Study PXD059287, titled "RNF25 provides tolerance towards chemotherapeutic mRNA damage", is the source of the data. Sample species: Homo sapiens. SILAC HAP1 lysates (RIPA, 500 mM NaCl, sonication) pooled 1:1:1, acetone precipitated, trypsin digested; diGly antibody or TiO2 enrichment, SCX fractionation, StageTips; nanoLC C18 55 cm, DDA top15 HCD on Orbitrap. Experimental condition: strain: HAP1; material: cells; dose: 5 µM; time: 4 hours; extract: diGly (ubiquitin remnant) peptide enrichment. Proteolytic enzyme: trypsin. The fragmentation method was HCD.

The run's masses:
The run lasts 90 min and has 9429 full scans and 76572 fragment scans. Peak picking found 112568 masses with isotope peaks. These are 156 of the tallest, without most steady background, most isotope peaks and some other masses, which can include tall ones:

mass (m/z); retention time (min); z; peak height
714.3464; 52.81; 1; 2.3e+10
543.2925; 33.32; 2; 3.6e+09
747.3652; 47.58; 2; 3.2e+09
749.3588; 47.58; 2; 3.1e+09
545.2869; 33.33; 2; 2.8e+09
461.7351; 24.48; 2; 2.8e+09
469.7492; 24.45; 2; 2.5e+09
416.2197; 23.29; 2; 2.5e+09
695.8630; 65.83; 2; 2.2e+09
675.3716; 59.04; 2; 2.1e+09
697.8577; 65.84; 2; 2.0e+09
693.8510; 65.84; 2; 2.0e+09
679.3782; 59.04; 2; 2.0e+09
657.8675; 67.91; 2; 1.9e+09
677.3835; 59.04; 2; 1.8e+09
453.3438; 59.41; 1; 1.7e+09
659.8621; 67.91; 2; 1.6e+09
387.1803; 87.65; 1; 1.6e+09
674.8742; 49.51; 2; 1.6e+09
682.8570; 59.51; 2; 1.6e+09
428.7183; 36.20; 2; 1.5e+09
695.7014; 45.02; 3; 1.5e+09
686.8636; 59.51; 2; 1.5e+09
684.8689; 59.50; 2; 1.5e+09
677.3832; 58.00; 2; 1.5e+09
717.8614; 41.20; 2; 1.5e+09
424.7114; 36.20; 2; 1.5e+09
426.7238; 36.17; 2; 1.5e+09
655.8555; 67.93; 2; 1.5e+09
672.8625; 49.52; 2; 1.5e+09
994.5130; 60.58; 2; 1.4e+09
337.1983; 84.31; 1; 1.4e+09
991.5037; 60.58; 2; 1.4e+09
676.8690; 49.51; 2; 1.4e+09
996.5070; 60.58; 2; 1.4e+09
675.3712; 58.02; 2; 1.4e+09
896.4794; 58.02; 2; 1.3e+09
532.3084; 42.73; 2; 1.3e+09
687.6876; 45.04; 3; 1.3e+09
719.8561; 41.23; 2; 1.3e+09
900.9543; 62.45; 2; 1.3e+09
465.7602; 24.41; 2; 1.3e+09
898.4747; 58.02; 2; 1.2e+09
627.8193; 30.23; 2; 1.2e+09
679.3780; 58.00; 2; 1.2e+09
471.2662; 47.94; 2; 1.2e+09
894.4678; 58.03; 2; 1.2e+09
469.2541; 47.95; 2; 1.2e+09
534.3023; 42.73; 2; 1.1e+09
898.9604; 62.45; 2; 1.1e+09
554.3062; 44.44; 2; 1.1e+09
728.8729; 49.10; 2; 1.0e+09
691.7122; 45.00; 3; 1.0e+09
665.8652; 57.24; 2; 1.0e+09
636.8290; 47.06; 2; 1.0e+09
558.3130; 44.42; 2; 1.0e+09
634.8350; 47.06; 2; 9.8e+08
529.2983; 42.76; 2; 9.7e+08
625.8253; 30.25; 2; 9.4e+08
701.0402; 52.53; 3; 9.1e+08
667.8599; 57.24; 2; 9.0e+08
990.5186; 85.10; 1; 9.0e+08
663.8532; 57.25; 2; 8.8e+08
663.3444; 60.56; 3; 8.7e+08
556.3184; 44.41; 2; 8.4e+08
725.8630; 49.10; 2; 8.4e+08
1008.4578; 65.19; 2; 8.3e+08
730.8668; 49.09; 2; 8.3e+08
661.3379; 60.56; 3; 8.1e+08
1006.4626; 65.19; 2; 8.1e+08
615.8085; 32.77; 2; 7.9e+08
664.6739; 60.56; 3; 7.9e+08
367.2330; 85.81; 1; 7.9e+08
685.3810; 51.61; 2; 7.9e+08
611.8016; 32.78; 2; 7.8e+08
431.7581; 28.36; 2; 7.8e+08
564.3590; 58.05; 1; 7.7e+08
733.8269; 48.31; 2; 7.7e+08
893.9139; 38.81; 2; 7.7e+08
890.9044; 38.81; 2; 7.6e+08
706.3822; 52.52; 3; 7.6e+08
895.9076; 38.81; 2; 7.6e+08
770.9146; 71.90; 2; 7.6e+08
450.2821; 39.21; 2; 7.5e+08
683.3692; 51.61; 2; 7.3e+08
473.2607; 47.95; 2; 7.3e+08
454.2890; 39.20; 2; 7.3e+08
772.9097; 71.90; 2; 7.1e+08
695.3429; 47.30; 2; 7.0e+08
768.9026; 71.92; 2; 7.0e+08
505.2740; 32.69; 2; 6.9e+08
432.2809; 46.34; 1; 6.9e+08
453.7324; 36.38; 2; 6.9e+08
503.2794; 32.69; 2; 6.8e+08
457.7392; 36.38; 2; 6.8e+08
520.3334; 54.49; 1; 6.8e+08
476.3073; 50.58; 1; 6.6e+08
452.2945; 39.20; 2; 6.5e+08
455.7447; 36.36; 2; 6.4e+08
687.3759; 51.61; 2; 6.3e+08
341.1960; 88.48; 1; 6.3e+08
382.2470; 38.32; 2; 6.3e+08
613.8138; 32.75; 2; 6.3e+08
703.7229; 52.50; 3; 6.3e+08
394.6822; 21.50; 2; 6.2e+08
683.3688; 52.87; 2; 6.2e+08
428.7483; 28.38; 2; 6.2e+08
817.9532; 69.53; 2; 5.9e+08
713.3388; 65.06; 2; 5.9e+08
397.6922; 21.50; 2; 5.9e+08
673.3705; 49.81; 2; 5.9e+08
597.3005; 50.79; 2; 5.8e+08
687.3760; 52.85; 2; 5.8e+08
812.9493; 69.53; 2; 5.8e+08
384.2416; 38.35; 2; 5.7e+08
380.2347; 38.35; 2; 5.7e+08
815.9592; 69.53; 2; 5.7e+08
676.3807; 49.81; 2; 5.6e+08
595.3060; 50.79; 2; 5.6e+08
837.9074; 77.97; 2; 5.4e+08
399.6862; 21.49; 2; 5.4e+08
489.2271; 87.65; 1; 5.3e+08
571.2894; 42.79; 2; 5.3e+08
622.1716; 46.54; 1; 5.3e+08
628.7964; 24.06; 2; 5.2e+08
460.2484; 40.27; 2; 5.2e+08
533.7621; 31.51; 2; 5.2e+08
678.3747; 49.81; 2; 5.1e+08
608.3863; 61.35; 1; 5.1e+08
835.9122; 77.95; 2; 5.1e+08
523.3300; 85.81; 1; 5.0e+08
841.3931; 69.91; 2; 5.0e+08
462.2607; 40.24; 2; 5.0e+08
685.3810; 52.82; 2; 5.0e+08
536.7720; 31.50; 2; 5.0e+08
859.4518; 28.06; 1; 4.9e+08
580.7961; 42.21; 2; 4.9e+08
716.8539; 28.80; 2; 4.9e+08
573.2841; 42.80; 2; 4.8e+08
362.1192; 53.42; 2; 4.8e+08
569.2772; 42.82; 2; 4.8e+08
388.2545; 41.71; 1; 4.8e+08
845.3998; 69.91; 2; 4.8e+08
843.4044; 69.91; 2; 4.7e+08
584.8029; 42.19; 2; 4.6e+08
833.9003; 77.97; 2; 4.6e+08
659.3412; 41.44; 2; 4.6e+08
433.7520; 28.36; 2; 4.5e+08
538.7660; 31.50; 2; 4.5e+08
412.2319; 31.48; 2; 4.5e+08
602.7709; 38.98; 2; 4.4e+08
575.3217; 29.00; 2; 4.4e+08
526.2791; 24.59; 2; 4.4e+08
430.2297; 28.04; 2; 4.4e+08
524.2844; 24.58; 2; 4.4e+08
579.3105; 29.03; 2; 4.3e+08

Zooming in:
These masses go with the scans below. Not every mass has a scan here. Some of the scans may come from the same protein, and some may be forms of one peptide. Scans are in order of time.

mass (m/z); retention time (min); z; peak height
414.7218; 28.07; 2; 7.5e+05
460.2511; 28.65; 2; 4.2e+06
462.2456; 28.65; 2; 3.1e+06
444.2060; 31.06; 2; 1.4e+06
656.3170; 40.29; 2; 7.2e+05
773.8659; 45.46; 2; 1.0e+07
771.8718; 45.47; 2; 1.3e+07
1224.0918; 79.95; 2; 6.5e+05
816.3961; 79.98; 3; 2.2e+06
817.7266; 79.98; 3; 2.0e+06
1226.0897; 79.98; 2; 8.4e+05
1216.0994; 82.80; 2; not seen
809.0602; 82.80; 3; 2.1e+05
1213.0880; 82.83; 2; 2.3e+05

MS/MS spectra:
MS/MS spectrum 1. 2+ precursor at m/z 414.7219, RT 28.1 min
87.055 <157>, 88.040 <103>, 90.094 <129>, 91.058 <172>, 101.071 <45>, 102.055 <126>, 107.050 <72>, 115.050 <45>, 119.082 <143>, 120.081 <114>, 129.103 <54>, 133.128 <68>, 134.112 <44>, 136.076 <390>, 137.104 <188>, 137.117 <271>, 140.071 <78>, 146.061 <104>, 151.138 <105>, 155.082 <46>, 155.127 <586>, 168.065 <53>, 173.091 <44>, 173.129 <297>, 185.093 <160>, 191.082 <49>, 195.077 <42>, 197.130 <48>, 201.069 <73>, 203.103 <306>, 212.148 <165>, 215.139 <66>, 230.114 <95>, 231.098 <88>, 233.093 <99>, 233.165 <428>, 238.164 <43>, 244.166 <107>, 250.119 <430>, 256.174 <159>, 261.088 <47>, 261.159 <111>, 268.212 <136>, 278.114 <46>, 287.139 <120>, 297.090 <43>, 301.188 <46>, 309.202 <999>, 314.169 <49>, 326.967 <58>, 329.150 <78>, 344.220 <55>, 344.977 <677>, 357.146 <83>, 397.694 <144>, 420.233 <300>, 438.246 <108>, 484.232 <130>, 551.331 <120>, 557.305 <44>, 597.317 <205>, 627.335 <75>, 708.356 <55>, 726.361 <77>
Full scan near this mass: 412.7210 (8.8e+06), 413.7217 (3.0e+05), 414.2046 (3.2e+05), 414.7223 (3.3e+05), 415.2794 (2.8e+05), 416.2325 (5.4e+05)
Candidates:
  NYLEPGK(+8) [99%]
Peaks accounted for:
ion	m/z
a1	87.055
imm(E)	102.055
imm(Y)	136.076
y1-H2O	137.117
y1	155.127
y2	212.148
a2	250.119
b2-NH3	261.088
b2	278.114
y3	309.202
y4-H2O	420.233
y4	438.246
y5	551.331

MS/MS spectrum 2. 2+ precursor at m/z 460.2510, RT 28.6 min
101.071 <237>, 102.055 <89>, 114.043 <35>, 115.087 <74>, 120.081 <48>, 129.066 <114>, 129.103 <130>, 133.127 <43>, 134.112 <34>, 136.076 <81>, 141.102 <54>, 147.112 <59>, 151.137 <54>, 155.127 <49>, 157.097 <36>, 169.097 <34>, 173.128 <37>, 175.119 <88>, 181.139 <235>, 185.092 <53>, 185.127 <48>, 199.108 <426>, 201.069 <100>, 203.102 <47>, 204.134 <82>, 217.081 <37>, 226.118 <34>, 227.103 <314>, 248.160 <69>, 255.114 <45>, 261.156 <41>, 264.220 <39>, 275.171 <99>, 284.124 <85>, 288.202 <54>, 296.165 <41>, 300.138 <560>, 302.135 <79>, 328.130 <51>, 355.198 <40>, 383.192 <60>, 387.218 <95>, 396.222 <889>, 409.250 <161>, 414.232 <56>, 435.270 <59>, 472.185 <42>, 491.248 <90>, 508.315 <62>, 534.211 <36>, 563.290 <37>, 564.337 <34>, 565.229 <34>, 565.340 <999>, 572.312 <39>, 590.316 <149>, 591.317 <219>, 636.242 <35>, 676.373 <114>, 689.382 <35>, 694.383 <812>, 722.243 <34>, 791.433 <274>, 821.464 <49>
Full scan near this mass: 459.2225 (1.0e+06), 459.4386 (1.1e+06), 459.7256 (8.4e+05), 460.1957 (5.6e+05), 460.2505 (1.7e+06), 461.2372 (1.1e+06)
Candidates:
  GAPEGVIDR(+6) [99%]
Peaks accounted for:
ion	m/z
a2	101.071
imm(E)	102.055
b2	129.066
internal GV-CO	129.103
internal AP-CO	141.102
internal GV	157.097
internal AP	169.097
y1	181.139
internal PE-CO	199.108
b3	226.118
internal PE	227.103
internal PEG	284.124
y2	296.165
internal PEGV	383.192
y7-H2O²⁺	387.218
y7²⁺	396.222
y3	409.250
y4	508.315
y5	565.340
y6-H2O	676.373
y6	694.383
y7	791.433

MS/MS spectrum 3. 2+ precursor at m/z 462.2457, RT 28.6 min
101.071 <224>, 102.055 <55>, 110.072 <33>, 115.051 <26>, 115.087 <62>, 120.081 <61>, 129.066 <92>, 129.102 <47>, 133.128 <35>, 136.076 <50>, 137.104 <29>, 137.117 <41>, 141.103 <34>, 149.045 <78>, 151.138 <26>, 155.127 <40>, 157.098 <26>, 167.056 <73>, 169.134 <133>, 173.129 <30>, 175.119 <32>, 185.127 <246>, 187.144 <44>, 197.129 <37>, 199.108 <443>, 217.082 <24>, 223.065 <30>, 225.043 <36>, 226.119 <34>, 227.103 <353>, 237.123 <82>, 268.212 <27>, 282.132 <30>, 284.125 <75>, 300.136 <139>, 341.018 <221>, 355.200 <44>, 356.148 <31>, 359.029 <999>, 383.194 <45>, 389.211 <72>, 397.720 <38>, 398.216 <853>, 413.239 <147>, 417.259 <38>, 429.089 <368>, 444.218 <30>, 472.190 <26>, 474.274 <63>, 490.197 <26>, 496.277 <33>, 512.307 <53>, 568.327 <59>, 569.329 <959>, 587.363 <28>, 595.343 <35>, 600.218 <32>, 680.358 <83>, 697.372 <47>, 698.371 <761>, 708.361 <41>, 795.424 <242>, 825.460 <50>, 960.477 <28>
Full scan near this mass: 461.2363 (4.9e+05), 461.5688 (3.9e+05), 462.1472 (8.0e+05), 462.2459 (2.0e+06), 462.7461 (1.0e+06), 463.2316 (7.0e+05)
Relative to scan 2, the neutral mass is about 3.99 Da heavier. The peaks in common include scan 2's b2 and b3. Moved by the same mass: scan 2's y1 to 185.127, y3 to 413.239, y4 to 512.307, y5 to 569.329, y6 to 698.371.
Candidates:
  GAPEGVIDR(+10) [99%]
Peaks accounted for:
ion	m/z
a2	101.071
imm(E)	102.055
b2	129.066
internal GV-CO	129.102
internal GV	157.098
y1	185.127
internal PE-CO	199.108
b3	226.119
internal PE	227.103
internal PEG	284.125
internal PEGV	383.194
y7-H2O²⁺	389.211
y7²⁺	398.216
y3	413.239
internal PEGVI	496.277
y4	512.307
y5	569.329
y6-H2O	680.358
y6	698.371
y7	795.424

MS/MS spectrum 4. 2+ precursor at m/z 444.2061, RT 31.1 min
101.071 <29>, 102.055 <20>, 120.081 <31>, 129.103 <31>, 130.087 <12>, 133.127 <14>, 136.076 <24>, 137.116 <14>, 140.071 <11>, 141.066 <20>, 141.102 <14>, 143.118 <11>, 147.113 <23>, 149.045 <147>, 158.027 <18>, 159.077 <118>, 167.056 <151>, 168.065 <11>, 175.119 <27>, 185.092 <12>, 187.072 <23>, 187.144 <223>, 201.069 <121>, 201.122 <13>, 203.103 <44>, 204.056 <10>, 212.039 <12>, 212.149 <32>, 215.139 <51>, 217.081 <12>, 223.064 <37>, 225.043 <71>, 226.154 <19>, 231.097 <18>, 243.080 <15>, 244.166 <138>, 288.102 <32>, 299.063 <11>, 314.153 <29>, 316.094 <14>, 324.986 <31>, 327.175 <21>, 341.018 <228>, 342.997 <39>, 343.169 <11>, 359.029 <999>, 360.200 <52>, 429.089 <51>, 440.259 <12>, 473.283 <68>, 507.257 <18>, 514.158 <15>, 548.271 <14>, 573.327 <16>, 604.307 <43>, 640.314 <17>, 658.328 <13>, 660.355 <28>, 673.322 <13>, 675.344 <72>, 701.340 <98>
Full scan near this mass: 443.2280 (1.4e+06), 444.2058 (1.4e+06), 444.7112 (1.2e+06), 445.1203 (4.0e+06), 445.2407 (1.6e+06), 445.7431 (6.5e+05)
Candidates:
  DAC[+125.0477]LNAR [90%]
Peaks accounted for:
ion	m/z
a2	159.077
y1	175.119
b2	187.072
y3-NH3	343.169
y3	360.200
y4	473.283
y5	701.340

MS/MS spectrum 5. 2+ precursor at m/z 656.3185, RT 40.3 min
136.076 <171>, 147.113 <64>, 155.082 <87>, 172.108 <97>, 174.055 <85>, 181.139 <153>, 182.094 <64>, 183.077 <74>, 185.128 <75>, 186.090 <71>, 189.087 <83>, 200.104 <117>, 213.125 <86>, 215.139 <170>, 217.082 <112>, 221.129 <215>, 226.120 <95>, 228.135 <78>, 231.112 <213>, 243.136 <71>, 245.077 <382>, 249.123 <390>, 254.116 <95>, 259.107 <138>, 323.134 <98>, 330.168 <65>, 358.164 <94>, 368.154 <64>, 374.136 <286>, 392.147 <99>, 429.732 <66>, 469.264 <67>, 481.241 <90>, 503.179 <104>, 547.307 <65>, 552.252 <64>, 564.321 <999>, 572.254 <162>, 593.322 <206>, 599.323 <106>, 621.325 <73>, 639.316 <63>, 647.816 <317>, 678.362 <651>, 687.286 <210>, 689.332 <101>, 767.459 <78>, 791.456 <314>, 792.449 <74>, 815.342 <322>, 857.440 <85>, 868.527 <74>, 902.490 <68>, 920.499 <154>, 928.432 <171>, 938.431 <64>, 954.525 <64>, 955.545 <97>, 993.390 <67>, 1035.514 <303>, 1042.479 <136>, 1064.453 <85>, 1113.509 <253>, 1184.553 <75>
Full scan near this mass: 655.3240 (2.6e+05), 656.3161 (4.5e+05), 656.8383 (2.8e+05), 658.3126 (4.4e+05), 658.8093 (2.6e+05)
Candidates:
  EFDELNPSAQR(+6) [99%]
Peaks accounted for:
ion	m/z
internal AQ-CO	172.108
y1	181.139
internal AQ	200.104
internal EL-CO	215.139
internal DE-CO	217.082
internal LN	228.135
internal EL	243.136
internal DE	245.077
a2	249.123
b2-H2O	259.107
internal DEL	358.164
b3-H2O	374.136
b3	392.147
b4-H2O	503.179
y5	564.321
y6	678.362
y7	791.456
y8-H2O	902.490
y8	920.499
y9	1035.514

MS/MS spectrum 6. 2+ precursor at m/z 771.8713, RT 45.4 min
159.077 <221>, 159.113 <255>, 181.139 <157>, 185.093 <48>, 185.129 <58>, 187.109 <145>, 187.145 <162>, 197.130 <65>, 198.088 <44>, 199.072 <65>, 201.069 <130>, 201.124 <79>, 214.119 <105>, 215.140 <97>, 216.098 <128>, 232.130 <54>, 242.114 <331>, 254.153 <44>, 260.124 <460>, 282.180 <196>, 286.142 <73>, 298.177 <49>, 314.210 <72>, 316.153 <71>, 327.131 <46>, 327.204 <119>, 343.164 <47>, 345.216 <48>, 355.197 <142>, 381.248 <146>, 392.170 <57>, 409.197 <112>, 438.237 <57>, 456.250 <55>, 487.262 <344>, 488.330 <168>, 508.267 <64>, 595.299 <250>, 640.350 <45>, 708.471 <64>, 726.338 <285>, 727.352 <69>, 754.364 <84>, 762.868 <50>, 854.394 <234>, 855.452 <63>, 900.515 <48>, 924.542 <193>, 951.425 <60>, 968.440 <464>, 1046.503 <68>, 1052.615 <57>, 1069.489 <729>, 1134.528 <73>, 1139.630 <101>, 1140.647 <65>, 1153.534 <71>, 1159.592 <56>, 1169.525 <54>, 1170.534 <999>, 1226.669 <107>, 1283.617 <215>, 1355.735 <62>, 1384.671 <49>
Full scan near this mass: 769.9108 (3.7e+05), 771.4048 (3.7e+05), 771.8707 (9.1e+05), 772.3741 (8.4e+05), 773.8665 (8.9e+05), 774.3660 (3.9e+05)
Candidates:
  TGTLTTNQMSVC[+125.0477]R[+6.0201] [90%]
Peaks accounted for:
ion	m/z
b2	159.077
internal SV-CO	159.113
y1	181.139
internal SV	187.109
internal TL-CO	187.145
internal TL-H2O	197.130
internal TN-H2O	198.088
internal TL	215.140
internal TN	216.098
a3	232.130
b3-H2O	242.114
b3	260.124
b4-H2O	355.197
y2-NH3	392.170
y2	409.197
b5-H2O	456.250
y3	508.267
y4	595.299
y5	726.338
precursor-H2O²⁺	762.868
y6	854.394
y7	968.440
y8	1069.489
y9	1170.534
y10	1283.617
y11	1384.671

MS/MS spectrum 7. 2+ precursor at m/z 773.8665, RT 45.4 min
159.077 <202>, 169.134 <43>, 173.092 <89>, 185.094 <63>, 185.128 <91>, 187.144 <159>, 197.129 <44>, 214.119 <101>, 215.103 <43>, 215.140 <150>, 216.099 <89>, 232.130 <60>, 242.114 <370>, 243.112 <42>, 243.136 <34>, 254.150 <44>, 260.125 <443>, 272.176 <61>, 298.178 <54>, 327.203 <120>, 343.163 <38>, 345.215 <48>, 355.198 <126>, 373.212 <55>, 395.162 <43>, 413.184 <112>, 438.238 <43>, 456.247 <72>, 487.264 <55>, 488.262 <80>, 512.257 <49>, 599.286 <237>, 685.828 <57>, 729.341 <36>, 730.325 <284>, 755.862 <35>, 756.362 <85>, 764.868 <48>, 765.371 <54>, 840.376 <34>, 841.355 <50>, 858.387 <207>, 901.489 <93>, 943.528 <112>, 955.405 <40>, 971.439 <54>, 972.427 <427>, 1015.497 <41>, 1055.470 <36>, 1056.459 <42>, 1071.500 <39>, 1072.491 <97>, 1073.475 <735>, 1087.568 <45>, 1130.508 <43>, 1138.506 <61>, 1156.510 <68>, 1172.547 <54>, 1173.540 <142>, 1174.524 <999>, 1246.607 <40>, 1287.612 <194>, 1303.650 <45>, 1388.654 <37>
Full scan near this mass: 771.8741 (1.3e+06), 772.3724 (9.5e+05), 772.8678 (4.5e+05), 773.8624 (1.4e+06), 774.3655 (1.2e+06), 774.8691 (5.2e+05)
Relative to scan 6, the neutral mass is about 3.99 Da heavier. Shared peaks include that scan's b2 and b3. Moved by the same mass: that scan's y1 to 185.128, y2 to 413.184, y3 to 512.257, y4 to 599.286, y5 to 730.325.
Candidates:
  TGTLTTNQMSVC[+125.0477]R[+10.0083] [90%]
Peaks accounted for:
ion	m/z
b2	159.077
y1	185.128
internal TL-CO	187.144
internal TL-H2O	197.129
internal TL	215.140
internal TN	216.099
a3	232.130
b3-H2O	242.114
b3	260.125
a4	345.215
b4-H2O	355.198
b4	373.212
y2	413.184
b5-H2O	456.247
y3	512.257
y4	599.286
y11-H2O²⁺	685.828
y5	730.325
precursor-H2O²⁺	764.868
precursor-H2O²⁺+i	765.371
y6-H2O	840.376
y6-NH3	841.355
y6	858.387
y7-NH3	955.405
y7	972.427
y8-H2O	1055.470
y8-NH3	1056.459
y8	1073.475
y9-H2O	1156.510
y9	1174.524
y10	1287.612
y11	1388.654

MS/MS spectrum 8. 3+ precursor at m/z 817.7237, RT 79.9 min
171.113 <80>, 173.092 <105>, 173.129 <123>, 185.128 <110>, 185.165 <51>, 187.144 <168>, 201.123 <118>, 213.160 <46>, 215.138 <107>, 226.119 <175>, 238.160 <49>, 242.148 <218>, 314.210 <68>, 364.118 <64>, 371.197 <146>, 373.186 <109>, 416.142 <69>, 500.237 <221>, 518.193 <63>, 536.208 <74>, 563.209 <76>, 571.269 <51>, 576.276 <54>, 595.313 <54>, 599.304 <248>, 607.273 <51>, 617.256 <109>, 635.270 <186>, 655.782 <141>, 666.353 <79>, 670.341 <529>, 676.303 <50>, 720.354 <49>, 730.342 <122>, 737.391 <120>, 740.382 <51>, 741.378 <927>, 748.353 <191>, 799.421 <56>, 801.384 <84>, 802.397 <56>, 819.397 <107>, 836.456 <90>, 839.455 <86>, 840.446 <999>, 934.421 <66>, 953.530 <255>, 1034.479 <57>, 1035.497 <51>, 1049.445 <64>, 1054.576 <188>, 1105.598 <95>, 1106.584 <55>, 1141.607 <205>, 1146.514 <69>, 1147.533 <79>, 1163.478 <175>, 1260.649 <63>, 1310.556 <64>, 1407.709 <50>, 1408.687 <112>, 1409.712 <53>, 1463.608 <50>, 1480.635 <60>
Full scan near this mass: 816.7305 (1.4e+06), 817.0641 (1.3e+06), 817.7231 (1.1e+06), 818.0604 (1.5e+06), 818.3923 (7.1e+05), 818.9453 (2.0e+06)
Candidates:
  TASEM(ox)VLADDNFSTIVAAVEEGR(+10) [99%]
Peaks accounted for:
ion	m/z
internal VA	171.113
b2	173.092
y1	185.128
internal VL-CO	185.165
internal TI-CO	187.144
internal VL	213.160
internal TI	215.138
y2	242.148
internal TIV	314.210
internal SEM(ox)	364.118
y3	371.197
internal ADDN	416.142
y4	500.237
b5-H2O	518.193
b5	536.208
b6-CH4SO	571.269
y5	599.304
a6	607.273
b6-H2O	617.256
b6	635.270
y6	670.341
b7-H2O	730.342
y7	741.378
b7	748.353
b8-H2O	801.384
b8	819.397
y8	840.446
b9	934.421
y9	953.530
b10	1049.445
y10	1054.576
y11	1141.607
b11	1163.478
b12	1310.556
b14-H2O	1480.635

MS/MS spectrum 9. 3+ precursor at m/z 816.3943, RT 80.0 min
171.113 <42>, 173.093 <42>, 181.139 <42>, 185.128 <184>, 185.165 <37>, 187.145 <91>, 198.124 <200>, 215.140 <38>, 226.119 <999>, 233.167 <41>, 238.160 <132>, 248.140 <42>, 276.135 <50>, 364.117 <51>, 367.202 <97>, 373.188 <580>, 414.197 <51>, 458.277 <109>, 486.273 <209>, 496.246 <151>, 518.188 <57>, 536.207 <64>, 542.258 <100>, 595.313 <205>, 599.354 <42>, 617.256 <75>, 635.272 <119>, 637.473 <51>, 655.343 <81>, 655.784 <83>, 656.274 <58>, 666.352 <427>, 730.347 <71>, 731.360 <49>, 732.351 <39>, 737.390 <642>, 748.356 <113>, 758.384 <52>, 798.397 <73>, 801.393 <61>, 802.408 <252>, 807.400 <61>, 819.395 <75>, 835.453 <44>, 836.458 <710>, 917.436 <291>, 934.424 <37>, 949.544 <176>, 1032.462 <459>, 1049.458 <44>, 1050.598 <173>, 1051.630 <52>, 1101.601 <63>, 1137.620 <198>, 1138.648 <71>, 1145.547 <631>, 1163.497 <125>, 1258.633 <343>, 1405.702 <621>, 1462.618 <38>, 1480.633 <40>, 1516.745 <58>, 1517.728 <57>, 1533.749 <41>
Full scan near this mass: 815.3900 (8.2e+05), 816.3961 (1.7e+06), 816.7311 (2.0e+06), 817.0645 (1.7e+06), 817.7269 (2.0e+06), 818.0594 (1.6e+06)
Relative to scan 8, the neutral mass is about 3.99 Da lighter. Recurring here: that scan's b2, b5, b6, b7, b8, b9, b10 and b11. Shifted by that mass: scan 8's y1 to 181.139, y2 to 238.160, y3 to 367.202, y4 to 496.246, y5 to 595.313.
Candidates:
  TASEM(ox)VLADDNFSTIVAAVEEGR(+6) [99%]
Peaks accounted for:
ion	m/z
b2	173.093
y1	181.139
y2	238.160
internal SEM(ox)	364.117
y3	367.202
y4	496.246
b5-H2O	518.188
b5	536.207
y5	595.313
b6-H2O	617.256
b6	635.272
y6	666.352
b7-H2O	730.347
y7	737.390
b7	748.356
b8	819.395
y8	836.458
b9	934.424
y9	949.544
b10	1049.458
y10	1050.598
y11	1137.620
b11	1163.497
b14-H2O	1480.633

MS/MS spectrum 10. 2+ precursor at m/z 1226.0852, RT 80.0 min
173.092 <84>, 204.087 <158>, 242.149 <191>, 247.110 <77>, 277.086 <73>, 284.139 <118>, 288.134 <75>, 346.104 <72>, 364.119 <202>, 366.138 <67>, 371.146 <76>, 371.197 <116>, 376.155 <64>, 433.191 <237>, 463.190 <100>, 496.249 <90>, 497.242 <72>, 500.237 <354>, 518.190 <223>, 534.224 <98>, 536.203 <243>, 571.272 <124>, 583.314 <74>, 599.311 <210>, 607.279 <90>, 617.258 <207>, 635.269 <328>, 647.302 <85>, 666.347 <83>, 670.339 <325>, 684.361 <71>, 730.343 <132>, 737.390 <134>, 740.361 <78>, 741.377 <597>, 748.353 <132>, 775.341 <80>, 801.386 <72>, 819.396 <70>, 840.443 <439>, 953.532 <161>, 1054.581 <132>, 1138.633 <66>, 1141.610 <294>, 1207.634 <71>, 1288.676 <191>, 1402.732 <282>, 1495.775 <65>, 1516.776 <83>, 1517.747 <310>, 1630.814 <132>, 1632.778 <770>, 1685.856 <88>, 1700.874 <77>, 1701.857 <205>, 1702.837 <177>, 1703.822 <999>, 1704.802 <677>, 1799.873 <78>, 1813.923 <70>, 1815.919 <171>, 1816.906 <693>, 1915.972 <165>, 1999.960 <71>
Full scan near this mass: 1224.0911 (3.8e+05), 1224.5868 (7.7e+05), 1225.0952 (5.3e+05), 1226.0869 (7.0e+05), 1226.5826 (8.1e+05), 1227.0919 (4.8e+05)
The same neutral mass as scan 8, at another charge and at about the same time. Shared peaks include scan 8's y4, y5, y6, y7, y8, y9, y10 and y11.
Candidates:
  TASEM(ox)VLADDNFSTIVAAVEEGR(+10) [99%]
Peaks accounted for:
ion	m/z
b2	173.092
y2	242.149
internal M(ox)V	247.110
internal EM(ox)	277.086
internal SEM(ox)-H2O	346.104
internal SEM(ox)	364.119
y3	371.197
internal EM(ox)V	376.155
internal SEM(ox)V	463.190
y4	500.237
b5-H2O	518.190
b5	536.203
b6-CH4SO	571.272
y5	599.311
a6	607.279
b6-H2O	617.258
b6	635.269
y6	670.339
b7-CH4SO	684.361
b7-H2O	730.343
y7	741.377
b7	748.353
b8-H2O	801.386
b8	819.396
y8	840.443
y9	953.532
y10	1054.581
y11	1141.610
y12	1288.676
y13	1402.732
y14	1517.747
y15	1632.778
y16	1703.822
y17-NH3	1799.873
y17	1816.906
y18	1915.972

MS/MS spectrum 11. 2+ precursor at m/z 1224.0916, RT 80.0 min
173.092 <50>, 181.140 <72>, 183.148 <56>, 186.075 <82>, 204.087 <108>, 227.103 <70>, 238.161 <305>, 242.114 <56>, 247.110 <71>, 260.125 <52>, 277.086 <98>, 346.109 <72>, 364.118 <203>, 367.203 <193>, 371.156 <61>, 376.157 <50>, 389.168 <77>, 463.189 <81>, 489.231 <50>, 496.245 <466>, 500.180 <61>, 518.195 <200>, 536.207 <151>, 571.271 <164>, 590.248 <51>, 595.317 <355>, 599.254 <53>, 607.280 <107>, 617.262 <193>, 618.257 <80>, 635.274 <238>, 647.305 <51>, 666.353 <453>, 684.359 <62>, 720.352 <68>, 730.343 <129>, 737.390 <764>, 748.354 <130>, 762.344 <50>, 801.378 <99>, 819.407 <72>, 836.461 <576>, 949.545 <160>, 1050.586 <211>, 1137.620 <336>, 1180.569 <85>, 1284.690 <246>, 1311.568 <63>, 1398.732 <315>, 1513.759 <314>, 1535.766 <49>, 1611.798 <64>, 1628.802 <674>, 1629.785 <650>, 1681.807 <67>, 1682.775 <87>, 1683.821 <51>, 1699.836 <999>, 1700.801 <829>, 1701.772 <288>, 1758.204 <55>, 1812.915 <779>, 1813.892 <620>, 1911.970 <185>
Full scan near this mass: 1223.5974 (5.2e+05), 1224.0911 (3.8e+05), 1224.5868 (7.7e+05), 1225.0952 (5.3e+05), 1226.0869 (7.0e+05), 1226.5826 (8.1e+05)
The same neutral mass as scan 9, at another charge and at about the same time. The peaks in common include that scan's y4, y5, y6, y7, y8, y9, y10 and y11.
Candidates:
  TASEM(ox)VLADDNFSTIVAAVEEGR(+6) [99%]
Peaks accounted for:
ion	m/z
b2	173.092
y1	181.140
y2	238.161
b3-H2O	242.114
internal M(ox)V	247.110
b3	260.125
internal EM(ox)	277.086
internal SEM(ox)-H2O	346.109
internal SEM(ox)	364.118
y3	367.203
b4-H2O	371.156
internal EM(ox)V	376.157
b4	389.168
internal SEM(ox)V	463.189
y4	496.245
b5-H2O	518.195
b5	536.207
b6-CH4SO	571.271
y5	595.317
a6	607.280
b6-H2O	617.262
b6	635.274
y6	666.353
b7-CH4SO	684.359
y7-NH3	720.352
b7-H2O	730.343
y7	737.390
b7	748.354
b8-H2O	801.378
b8	819.407
y8	836.461
y9	949.545
y10	1050.586
y11	1137.620
y12	1284.690
y13	1398.732
y14	1513.759
y15	1628.802
y16-H2O	1681.807
y16-NH3	1682.775
y16	1699.836
y17	1812.915
y18	1911.970

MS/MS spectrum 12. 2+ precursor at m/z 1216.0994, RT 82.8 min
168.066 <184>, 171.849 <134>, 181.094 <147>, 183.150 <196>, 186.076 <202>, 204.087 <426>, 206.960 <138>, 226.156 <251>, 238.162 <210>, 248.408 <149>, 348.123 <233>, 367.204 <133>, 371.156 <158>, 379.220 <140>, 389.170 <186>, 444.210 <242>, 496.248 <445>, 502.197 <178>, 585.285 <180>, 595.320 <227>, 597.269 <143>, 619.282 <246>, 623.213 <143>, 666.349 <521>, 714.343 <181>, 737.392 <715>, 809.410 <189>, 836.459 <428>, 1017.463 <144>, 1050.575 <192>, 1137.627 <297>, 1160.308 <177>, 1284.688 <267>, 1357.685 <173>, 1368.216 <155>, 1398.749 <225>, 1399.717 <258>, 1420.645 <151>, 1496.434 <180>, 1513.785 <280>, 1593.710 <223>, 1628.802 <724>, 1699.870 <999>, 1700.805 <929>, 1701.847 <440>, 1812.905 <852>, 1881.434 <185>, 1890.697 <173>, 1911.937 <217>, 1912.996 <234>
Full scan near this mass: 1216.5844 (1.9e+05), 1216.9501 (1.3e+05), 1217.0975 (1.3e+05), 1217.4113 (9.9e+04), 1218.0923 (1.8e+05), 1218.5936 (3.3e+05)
Compared with scan 9, this peptide measures about 15.98 Da lighter. The peaks in common include scan 9's y3, y4, y5, y6, y7, y8, y10 and y11. Moved by the same mass: scan 9's b6 to 619.282.
Candidates:
  TASEMVLADDNFSTIVAAVEEGR(+6) [99%]
Peaks accounted for:
ion	m/z
y2	238.162
internal SEM	348.123
y3	367.204
b4-H2O	371.156
b4	389.170
y4	496.248
b5-H2O	502.197
y5	595.320
b6	619.282
y6	666.349
b7-H2O	714.343
y7	737.392
y8	836.459
y10	1050.575
y11	1137.627
y12	1284.688
y13	1398.749
y14	1513.785
y15	1628.802
y17	1812.905
y18	1911.937

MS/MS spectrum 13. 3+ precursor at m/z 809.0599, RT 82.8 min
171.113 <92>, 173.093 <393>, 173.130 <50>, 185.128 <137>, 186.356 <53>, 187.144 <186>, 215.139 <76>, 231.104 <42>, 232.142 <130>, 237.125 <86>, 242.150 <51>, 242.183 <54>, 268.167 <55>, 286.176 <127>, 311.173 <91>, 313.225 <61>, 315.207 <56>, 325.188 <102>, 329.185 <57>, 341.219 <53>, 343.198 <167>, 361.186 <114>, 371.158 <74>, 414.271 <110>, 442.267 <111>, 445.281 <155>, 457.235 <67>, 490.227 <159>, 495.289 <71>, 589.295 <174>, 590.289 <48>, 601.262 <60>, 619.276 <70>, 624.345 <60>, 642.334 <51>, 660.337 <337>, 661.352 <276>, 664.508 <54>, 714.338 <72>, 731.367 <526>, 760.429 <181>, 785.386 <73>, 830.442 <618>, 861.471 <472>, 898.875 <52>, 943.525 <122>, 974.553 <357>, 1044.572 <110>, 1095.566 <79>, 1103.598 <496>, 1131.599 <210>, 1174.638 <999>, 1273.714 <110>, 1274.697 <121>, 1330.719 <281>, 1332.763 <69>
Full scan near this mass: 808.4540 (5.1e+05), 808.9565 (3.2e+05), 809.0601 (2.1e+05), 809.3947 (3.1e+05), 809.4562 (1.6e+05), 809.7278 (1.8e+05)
Relative to scan 12, the neutral mass is about 6.03 Da lighter. The peaks in common include scan 12's b6. Shifted by that mass: that scan's y2 to 232.142, y3 to 361.186, y4 to 490.227, y5 to 589.295, y6 to 660.337.
Candidates:
  TASEMVLADDNFSTIVAAVEEGR [99%]
Peaks accounted for:
ion	m/z
b2	173.093
y2	232.142
internal VAA	242.150
internal VAAV	341.219
y3	361.186
b4-H2O	371.158
y4	490.227
y5	589.295
b6-H2O	601.262
b6	619.276
y6	660.337
y7	731.367
b8-H2O	785.386
y8	830.442
y9	943.525
y10	1044.572
y11	1131.599

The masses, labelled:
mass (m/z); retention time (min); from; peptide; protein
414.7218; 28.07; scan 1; NYLEPGK(+8); ATP2A2
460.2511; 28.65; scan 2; GAPEGVIDR(+6); ATP2A2 (or a close relative)
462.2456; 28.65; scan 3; GAPEGVIDR(+10); ATP2A2 (or a close relative)
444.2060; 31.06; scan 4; DAC[+125.0477]LNAR; ATP2A2
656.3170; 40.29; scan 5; EFDELNPSAQR(+6); ATP2A2
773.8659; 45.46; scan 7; TGTLTTNQMSVC[+125.0477]R[+10.0083]; ATP2A2 (or a close relative)
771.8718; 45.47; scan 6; TGTLTTNQMSVC[+125.0477]R[+6.0201]; ATP2A2 (or a close relative)
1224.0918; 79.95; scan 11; TASEM(ox)VLADDNFSTIVAAVEEGR(+6); ATP2A2 (or a close relative)
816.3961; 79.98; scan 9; TASEM(ox)VLADDNFSTIVAAVEEGR(+6); ATP2A2 (or a close relative)
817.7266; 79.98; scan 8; TASEM(ox)VLADDNFSTIVAAVEEGR(+10); ATP2A2 (or a close relative)
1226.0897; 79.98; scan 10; TASEM(ox)VLADDNFSTIVAAVEEGR(+10); ATP2A2 (or a close relative)
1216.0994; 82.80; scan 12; TASEMVLADDNFSTIVAAVEEGR(+6); ATP2A2 (or a close relative)
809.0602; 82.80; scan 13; TASEMVLADDNFSTIVAAVEEGR; ATP2A2 (or a close relative)
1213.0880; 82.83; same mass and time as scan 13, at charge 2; TASEMVLADDNFSTIVAAVEEGR; ATP2A2 (or a close relative)

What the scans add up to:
- Scans 1, 2, 3, 4, 5, 6, 7, 8, 9, 10, 11, 12 and 13: 6 peptides of Sarcoplasmic/endoplasmic reticulum calcium ATPase 2 (ATP2A2, P16615). These scans cover residues 353-365, 515-523, 656-673, 728-750 and 989-995 of its 1042 residues. 3 of the peptides could also come from a close relative.